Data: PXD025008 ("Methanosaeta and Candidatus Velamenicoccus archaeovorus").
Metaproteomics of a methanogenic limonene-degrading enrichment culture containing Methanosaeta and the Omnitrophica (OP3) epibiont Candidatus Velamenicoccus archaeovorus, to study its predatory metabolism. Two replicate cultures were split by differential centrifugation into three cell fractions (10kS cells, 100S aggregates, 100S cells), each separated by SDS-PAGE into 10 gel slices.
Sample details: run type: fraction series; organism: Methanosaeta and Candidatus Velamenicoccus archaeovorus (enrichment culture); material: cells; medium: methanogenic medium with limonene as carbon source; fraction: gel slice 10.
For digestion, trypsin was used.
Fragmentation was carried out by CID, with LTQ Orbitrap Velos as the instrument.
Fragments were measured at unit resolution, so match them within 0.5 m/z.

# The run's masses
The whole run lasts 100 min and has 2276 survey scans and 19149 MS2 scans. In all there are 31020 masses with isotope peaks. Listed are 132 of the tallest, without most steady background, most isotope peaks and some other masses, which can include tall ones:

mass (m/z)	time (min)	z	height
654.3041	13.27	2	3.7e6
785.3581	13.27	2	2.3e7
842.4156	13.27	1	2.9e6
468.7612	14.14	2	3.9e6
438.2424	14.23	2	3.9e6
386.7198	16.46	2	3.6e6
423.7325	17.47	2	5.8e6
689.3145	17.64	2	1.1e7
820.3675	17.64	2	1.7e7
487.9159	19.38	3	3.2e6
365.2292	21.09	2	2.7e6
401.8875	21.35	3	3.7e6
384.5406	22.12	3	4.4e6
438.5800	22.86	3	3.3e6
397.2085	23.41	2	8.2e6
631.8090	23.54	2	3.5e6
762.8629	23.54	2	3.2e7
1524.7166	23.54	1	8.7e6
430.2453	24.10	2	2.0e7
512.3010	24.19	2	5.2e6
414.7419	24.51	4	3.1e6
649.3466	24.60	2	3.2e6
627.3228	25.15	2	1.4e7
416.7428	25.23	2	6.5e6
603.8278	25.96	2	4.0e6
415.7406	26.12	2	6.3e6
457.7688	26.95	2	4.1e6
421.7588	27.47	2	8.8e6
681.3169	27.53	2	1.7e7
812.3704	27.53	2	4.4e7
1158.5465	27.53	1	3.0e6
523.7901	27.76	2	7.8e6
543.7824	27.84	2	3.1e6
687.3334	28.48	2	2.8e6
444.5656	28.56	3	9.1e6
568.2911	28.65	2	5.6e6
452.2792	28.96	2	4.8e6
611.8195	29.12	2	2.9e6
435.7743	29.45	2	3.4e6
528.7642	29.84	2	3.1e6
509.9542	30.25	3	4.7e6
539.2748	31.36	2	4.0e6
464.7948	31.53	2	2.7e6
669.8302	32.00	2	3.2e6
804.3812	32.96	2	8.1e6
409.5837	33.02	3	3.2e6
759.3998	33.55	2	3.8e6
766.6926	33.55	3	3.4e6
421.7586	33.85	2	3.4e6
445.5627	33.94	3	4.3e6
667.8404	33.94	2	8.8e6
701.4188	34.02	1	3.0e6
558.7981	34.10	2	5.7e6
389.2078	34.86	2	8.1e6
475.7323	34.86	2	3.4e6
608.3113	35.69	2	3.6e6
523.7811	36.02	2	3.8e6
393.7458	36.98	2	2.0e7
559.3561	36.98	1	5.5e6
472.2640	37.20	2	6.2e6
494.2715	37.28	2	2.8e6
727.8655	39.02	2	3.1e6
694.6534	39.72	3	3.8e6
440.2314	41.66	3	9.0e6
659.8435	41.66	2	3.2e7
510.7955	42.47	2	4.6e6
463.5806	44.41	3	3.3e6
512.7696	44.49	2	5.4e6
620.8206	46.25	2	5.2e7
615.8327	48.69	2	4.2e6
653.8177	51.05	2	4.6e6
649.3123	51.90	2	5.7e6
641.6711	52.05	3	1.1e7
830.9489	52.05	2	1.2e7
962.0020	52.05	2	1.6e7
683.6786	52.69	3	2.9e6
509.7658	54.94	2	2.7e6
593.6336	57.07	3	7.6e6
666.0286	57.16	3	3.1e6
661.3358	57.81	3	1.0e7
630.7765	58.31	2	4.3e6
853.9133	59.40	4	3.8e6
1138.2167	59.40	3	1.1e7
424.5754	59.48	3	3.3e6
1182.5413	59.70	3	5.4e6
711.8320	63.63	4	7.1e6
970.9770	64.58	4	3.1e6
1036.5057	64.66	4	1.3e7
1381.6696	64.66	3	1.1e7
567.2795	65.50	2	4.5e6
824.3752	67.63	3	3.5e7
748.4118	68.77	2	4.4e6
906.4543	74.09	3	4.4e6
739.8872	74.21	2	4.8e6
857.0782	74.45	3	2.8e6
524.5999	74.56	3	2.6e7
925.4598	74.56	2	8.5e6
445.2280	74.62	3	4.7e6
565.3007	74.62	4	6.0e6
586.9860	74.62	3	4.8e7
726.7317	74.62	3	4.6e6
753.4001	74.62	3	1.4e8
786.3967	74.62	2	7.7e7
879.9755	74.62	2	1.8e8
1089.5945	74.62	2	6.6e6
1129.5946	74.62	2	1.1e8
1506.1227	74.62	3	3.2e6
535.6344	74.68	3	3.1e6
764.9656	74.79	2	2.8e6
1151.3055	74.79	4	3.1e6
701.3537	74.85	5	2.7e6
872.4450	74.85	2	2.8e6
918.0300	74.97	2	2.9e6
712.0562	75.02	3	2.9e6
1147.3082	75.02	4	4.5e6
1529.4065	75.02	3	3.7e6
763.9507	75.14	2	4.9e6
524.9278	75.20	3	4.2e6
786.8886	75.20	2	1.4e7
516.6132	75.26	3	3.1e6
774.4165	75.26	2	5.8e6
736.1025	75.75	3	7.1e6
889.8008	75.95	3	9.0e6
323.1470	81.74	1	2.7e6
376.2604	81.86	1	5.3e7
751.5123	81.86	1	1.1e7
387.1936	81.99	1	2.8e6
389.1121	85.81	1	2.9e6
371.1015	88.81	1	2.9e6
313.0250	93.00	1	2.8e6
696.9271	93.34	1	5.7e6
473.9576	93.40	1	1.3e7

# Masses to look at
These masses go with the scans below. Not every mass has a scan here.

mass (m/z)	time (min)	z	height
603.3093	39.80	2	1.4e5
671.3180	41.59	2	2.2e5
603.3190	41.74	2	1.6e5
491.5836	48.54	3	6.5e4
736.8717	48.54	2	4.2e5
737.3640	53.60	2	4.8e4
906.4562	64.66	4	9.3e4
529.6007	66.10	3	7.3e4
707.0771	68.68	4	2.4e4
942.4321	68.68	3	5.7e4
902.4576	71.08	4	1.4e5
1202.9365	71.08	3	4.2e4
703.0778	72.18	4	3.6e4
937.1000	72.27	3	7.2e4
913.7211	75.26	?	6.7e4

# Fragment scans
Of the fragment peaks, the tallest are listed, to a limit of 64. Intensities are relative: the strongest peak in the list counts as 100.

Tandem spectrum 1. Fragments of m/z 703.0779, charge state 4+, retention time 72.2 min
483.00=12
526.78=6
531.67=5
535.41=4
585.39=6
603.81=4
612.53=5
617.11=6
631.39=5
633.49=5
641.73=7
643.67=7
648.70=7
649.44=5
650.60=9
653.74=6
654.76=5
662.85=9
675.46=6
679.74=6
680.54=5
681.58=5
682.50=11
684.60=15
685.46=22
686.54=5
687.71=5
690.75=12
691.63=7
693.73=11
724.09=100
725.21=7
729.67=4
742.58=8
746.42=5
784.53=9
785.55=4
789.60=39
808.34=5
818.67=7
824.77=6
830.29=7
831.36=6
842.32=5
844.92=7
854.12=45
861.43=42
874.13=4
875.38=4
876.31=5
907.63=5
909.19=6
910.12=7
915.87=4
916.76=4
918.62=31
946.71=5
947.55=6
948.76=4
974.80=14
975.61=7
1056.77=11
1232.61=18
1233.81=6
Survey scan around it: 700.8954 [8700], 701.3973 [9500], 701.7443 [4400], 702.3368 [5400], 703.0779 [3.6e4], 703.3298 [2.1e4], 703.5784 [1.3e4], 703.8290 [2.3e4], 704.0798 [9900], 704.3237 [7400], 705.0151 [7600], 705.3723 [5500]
Sequences that fit:
1. DIGAEVIYLEEMPEEERGEMKAEAA - probable
Peak identities: 675.46 y12++ | 724.09 y13++ | 483.00 y13+++ | 789.60 y14++ | 854.12 y15++ | 918.62 y16++ | 650.60 y17+++ | 1056.77 y18++ | 742.58 y19+++ | 585.39 b6 | 861.43 b8 | 1232.61 b11 | 682.50 b12++ | 974.80 y17++ or b9 | 1233.81 b11 isotope

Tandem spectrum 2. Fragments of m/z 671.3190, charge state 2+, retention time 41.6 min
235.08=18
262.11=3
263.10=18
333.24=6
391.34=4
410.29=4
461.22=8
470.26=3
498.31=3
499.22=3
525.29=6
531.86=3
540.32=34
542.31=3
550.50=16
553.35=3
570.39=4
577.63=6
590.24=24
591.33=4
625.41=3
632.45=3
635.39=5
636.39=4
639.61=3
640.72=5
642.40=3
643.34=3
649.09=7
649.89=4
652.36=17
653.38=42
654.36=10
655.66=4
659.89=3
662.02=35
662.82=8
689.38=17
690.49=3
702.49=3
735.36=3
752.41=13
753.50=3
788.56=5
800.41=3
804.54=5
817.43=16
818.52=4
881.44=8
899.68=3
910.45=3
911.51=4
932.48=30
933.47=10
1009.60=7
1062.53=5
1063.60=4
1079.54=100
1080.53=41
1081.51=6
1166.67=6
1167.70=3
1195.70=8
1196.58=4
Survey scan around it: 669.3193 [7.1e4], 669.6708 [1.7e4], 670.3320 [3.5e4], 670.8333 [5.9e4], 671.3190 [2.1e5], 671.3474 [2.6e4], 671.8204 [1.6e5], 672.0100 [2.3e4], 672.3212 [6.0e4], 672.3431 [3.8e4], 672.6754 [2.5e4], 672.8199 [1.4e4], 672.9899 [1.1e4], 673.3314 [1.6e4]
Sequences that fit:
1. YVFDQVEQADK - secure
Peak identities: 262.11 y2 | 333.24 y3 | 461.22 y4 | 590.24 y5 | 689.38 y6 | 817.43 y7 | 932.48 y8 | 1079.54 y9 | 540.32 y9++ | 263.10 b2 | 410.29 b3 | 525.29 b4 | 653.38 b5 | 752.41 b6 | 881.44 b7 | 1009.60 b8 | 1195.70 b10 | 800.41 y7-NH3 | 635.39 b5-H2O | 735.36 b6-NH3 | 235.08 a2 | 662.02 prec-H2O++ | 591.33 y5 isotope | 654.36 b5 isotope | 690.49 y6 isotope | 753.50 b6 isotope | 818.52 y7 isotope | 933.47 y8 isotope | 1196.58 b10 isotope

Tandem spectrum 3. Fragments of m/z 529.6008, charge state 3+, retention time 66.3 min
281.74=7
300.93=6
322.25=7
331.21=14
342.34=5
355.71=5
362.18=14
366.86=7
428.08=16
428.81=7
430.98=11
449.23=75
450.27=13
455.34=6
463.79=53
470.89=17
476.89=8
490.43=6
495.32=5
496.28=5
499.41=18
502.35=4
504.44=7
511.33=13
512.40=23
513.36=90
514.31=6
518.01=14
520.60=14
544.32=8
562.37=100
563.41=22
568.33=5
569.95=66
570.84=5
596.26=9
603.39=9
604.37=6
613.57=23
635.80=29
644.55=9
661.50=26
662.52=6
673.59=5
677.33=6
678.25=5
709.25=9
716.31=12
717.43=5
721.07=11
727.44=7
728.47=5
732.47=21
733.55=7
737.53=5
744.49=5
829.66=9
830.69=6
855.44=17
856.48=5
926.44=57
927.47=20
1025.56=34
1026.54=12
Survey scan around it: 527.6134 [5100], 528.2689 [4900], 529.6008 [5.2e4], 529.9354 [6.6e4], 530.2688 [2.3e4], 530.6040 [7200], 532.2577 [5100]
Sequences that fit: no reliable match

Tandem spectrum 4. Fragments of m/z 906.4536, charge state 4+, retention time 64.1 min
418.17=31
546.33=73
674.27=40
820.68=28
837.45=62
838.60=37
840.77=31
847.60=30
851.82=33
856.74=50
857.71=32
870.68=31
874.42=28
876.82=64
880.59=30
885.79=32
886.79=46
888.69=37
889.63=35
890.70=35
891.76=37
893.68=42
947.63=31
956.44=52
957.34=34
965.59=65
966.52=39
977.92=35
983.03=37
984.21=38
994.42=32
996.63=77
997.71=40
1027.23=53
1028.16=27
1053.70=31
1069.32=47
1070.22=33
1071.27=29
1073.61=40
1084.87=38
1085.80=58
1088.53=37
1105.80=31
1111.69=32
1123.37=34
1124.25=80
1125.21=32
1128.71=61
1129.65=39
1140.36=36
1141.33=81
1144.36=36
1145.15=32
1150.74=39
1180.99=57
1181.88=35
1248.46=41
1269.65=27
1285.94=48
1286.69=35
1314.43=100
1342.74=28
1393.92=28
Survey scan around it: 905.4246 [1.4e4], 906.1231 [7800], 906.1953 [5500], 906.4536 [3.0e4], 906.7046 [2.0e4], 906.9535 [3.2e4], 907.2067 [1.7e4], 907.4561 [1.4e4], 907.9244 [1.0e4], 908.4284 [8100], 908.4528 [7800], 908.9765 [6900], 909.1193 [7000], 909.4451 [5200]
Sequences that fit:
1. QGAAALITGNVGPNAM[Oxidation]QTLSAANIDVYQYQGAGSVR - probable
Peak identities: 418.17 y4 | 546.33 y6 | 837.45 y8 | 965.59 y9 | 1128.71 y10 | 1342.74 y12 | 1285.94 y24++ | 1314.43 y25++ | 996.63 b11 | 1053.70 b12 | 1150.74 b13 | 1084.87 b23++ | 1141.33 b24++ | 1248.46 b26++ | 1393.92 b28++ | 880.59 b10-NH3 | 856.74 b18++ or y16++ | 956.44 y18++ or b20++ | 838.60 y8 isotope | 966.52 y9 isotope | 997.71 b11 isotope | 1129.65 y10 isotope

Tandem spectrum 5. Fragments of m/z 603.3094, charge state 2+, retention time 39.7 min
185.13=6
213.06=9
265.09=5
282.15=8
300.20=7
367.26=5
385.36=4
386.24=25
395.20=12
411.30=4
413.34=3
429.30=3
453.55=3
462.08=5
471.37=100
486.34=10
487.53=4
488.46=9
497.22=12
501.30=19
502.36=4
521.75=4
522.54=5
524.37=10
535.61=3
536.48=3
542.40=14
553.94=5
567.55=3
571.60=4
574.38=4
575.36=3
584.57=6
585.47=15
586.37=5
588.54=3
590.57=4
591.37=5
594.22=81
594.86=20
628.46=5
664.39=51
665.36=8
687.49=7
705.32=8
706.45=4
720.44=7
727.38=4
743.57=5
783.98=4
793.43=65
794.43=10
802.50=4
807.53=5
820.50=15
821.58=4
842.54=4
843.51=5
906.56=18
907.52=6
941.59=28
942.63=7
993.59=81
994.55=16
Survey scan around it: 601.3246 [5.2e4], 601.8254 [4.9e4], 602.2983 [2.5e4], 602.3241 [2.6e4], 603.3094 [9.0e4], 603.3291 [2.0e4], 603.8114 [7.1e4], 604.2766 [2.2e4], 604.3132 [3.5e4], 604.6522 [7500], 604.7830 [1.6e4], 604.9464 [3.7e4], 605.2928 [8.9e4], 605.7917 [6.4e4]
Sequences that fit:
1. VLSIEYDPNR - secure
Peak identities: 386.24 y3 | 501.30 y4 | 664.39 y5 | 793.43 y6 | 906.56 y7 | 993.59 y8 | 497.22 y8++ | 553.94 y9++ | 213.06 b2 | 300.20 b3 | 413.34 b4 | 542.40 b5 | 820.50 b7 | 488.46 y8-H2O++ | 395.20 b4-H2O | 524.37 b5-H2O | 687.49 b6-H2O | 802.50 b7-H2O | 385.36 a4 | 594.22 prec-H2O++ | 502.36 y4 isotope | 665.36 y5 isotope | 794.43 y6 isotope | 821.58 b7 isotope | 907.52 y7 isotope | 994.55 y8 isotope

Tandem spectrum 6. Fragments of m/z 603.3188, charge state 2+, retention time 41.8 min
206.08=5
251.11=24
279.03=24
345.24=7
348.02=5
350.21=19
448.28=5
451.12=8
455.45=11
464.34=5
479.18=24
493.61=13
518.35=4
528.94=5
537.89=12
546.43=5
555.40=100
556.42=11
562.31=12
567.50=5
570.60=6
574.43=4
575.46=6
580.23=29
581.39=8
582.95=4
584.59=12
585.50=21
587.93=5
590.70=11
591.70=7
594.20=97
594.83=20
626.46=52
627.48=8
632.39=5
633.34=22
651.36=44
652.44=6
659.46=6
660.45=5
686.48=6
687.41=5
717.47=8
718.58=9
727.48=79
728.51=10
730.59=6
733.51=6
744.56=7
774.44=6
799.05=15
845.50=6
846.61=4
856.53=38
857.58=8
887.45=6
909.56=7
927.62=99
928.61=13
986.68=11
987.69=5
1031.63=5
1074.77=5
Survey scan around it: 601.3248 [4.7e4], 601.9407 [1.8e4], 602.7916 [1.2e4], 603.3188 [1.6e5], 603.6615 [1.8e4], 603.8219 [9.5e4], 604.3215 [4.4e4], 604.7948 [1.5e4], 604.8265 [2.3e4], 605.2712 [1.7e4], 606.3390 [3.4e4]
Sequences that fit:
1. MFAETAPIAVR - secure
Peak identities: 345.24 y3 | 555.40 y5 | 626.46 y6 | 727.48 y7 | 856.53 y8 | 927.62 y9 | 464.34 y9++ | 1074.77 y10 | 537.89 y10++ | 279.03 b2 | 350.21 b3 | 479.18 b4 | 580.23 b5 | 651.36 b6 | 1031.63 b10 | 909.56 y9-H2O | 455.45 y9-H2O++ | 562.31 b5-H2O | 633.34 b6-H2O | 251.11 a2 | 594.20 prec-H2O++ | 556.42 y5 isotope | 581.39 b5 isotope | 627.48 y6 isotope | 652.44 b6 isotope | 728.51 y7 isotope | 857.58 y8 isotope | 928.61 y9 isotope

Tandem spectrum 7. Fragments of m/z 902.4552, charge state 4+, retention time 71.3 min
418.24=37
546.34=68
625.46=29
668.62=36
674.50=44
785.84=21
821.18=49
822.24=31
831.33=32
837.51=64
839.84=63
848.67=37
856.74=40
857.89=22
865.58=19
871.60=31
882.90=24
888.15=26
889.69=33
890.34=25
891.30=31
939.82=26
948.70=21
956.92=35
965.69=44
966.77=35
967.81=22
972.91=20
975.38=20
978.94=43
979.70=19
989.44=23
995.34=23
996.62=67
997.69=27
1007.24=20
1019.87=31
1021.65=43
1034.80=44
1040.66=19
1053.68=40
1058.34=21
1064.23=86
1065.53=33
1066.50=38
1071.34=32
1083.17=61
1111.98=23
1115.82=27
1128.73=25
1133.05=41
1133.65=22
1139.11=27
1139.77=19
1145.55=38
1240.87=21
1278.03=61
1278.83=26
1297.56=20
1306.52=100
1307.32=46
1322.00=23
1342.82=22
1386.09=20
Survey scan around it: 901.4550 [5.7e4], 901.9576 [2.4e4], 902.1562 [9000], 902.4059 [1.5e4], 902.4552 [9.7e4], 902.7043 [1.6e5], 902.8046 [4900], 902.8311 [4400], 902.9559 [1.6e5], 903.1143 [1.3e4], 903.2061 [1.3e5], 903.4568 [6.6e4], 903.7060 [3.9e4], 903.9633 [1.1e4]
Compared with scan 4, this peptide measures about 15.99 Da lighter. Recurring here: scan 4's b11, b12, y4, y6, y8, y9, y10 and y12. Shifted by that mass, divided by the ion's charge: that scan's b24++ to 1133.05, b28++ to 1386.09, y24++ to 1278.03, y25++ to 1306.52.
Sequences that fit:
1. QGAAALITGNVGPNAMQTLSAANIDVYQYQGAGSVR - probable
Peak identities: 418.24 y4 | 546.34 y6 | 674.50 y7 | 837.51 y8 | 965.69 y9 | 1128.73 y10 | 1342.82 y12 | 821.18 y15++ | 856.74 y16++ | 956.92 y18++ | 1007.24 y19++ | 1071.34 y20++ | 1278.03 y24++ | 1306.52 y25++ | 625.46 b7 | 996.62 b11 | 1053.68 b12 | 848.67 b18++ | 948.70 b20++ | 1019.87 b22++ | 1133.05 b24++ | 1322.00 b27++ | 1386.09 b28++ | 939.82 b20-H2O++ | 966.77 y9 isotope | 997.69 b11 isotope

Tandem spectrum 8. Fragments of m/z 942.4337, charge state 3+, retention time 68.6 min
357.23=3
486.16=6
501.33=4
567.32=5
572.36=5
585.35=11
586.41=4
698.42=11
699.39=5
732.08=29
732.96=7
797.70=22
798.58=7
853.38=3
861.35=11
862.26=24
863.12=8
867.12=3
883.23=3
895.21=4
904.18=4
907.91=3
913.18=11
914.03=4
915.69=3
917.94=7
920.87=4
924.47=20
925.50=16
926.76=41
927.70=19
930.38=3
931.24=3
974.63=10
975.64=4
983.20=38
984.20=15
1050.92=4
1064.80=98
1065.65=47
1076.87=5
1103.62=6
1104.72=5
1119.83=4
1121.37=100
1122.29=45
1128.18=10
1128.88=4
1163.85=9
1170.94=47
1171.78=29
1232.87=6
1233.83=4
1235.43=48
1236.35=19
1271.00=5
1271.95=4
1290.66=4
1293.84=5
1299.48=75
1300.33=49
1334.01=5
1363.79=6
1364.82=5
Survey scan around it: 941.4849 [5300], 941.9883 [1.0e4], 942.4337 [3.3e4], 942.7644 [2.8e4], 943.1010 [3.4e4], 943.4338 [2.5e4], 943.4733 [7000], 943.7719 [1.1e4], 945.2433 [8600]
Against scan 1, this peptide measures about 16.00 Da heavier. The peaks in common include that scan's b6 and b8. Moved by the same mass, divided by the ion's charge: scan 1's y13++ to 732.08, y14++ to 797.70, y15++ to 862.26, y16++ to 926.76, y18++ to 1064.80.
Sequences that fit:
1. DIGAEVIYLEEMPEEERGEM[Oxidation]KAEAA - probable
Peak identities: 732.08 y13++ | 797.70 y14++ | 862.26 y15++ | 926.76 y16++ | 983.20 y17++ | 1064.80 y18++ | 1121.37 y19++ | 1170.94 y20++ | 1235.43 y21++ | 1299.48 y23++ | 357.23 b4 | 486.16 b5 | 585.35 b6 | 698.42 b7 | 861.35 b8 | 974.63 b9 | 1103.62 b10 | 1363.79 b12 | 924.47 b16++ | 913.18 b24+++ | 567.32 b6-H2O | 586.41 b6 isotope | 699.39 b7 isotope | 975.64 b9 isotope | 1104.72 b10 isotope | 1364.82 b12 isotope

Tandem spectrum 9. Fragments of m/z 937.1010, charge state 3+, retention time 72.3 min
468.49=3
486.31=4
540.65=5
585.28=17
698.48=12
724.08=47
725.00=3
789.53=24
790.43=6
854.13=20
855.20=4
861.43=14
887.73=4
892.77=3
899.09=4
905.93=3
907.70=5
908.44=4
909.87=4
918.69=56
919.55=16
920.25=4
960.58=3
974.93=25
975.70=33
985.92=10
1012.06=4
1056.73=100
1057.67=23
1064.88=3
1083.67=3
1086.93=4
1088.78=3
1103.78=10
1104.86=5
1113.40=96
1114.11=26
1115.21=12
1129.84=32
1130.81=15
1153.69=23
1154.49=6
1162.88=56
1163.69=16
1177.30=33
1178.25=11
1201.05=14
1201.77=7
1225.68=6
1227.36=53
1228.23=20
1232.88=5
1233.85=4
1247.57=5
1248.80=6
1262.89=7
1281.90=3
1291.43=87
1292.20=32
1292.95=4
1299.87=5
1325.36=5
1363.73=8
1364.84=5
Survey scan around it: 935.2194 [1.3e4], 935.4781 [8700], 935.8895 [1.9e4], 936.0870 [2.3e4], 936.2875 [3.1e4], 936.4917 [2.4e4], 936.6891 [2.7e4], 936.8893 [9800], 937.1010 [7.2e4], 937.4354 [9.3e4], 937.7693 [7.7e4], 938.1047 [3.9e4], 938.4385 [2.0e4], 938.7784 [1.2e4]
Same neutral mass as scan 1, at another charge and at about the same time. The peaks in common include that scan's b6, b8, y13++, y14++, y15++, y16++ and y18++.
Sequences that fit:
1. DIGAEVIYLEEMPEEERGEMKAEAA - secure
Peak identities: 724.08 y13++ | 789.53 y14++ | 854.13 y15++ | 918.69 y16++ | 974.93 y17++ | 1056.73 y18++ | 1113.40 y19++ | 1162.88 y20++ | 1227.36 y21++ | 1262.89 y22++ | 1291.43 y23++ | 486.31 b5 | 585.28 b6 | 698.48 b7 | 861.43 b8 | 1103.78 b10 | 1363.73 b12 | 1325.36 b23++ | 1153.69 y20-H2O++ | 1104.86 b10 isotope | 1364.84 b12 isotope

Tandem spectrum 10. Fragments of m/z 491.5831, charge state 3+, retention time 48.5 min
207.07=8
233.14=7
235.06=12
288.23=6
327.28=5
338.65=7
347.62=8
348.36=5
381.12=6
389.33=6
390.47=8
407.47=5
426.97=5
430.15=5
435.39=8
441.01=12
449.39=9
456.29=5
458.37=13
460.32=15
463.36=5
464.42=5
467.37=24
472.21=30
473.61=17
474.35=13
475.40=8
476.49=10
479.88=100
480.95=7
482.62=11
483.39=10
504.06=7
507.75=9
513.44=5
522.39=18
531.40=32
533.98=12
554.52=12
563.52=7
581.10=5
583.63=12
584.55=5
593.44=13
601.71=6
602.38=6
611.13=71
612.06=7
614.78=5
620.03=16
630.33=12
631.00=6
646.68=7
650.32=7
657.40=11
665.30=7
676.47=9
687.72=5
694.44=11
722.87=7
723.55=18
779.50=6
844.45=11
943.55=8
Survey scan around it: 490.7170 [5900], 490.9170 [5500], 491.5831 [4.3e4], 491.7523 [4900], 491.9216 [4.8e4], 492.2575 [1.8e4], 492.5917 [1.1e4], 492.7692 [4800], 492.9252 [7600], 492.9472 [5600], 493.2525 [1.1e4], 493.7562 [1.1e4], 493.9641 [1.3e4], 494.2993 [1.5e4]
Sequences that fit:
1. YALTNSETASFLR - secure
Peak identities: 288.23 y2 | 435.39 y3 | 522.39 y4 | 593.44 y5 | 694.44 y6 | 620.03 y11++ | 235.06 b2 | 449.39 b4 | 650.32 b6 | 779.50 b7 | 390.47 b7++ | 441.01 b8++ | 476.49 b9++ | 554.52 y10-H2O++ | 611.13 y11-H2O++ | 467.37 b9-H2O++ | 207.07 a2

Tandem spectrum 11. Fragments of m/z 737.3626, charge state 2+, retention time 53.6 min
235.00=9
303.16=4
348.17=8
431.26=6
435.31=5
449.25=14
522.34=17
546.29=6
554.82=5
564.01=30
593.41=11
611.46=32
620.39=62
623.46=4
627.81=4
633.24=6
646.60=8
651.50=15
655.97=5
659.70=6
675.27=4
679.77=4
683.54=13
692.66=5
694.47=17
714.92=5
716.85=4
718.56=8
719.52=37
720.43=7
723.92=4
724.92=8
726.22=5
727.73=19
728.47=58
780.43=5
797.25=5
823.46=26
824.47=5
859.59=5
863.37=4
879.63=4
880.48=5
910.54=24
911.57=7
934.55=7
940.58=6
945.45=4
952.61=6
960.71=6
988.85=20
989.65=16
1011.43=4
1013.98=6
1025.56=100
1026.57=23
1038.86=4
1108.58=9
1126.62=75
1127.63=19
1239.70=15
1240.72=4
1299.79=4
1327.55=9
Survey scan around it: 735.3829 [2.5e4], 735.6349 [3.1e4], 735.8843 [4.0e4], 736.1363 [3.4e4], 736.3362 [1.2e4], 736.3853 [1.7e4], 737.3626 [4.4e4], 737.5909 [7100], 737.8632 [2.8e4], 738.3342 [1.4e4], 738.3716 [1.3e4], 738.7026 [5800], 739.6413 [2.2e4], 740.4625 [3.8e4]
Compared with scan 10, this peptide measures about 0.98 Da heavier. Shared peaks include scan 10's b2, b4, y3, y4, y5, y6 and y11++.
Sequences that fit:
1. YALTN[Deamidated]SETASFLR - secure
Peak identities: 435.31 y3 | 522.34 y4 | 593.41 y5 | 694.47 y6 | 823.46 y7 | 910.54 y8 | 1025.56 y9 | 1126.62 y10 | 564.01 y10++ | 1239.70 y11 | 620.39 y11++ | 655.97 y12++ | 235.00 b2 | 348.17 b3 | 449.25 b4 | 651.50 b6 | 780.43 b7 | 952.61 b9 | 1299.79 b12 | 1108.58 y10-H2O | 611.46 y11-H2O++ | 431.26 b4-H2O | 546.29 b5-H2O | 863.37 b8-H2O | 934.55 b9-H2O | 623.46 a6 | 728.47 prec-H2O++ | 824.47 y7 isotope | 911.57 y8 isotope | 1026.57 y9 isotope | 1127.63 y10 isotope | 1240.72 y11 isotope

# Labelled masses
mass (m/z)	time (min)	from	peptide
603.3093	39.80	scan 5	VLSIEYDPNR
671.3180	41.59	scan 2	YVFDQVEQADK
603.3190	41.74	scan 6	MFAETAPIAVR
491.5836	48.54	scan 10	YALTNSETASFLR
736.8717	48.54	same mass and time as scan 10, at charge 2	YALTNSETASFLR
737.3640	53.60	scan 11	YALTN[Deamidated]SETASFLR
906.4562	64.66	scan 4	QGAAALITGNVGPNAM[Oxidation]QTLSAANIDVYQYQGAGSVR
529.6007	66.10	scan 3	no label
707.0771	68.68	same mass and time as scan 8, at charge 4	DIGAEVIYLEEMPEEERGEM[Oxidation]KAEAA
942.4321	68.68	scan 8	DIGAEVIYLEEMPEEERGEM[Oxidation]KAEAA
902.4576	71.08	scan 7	QGAAALITGNVGPNAMQTLSAANIDVYQYQGAGSVR
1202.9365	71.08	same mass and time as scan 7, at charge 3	QGAAALITGNVGPNAMQTLSAANIDVYQYQGAGSVR
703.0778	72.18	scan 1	DIGAEVIYLEEMPEEERGEMKAEAA
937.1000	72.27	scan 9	DIGAEVIYLEEMPEEERGEMKAEAA
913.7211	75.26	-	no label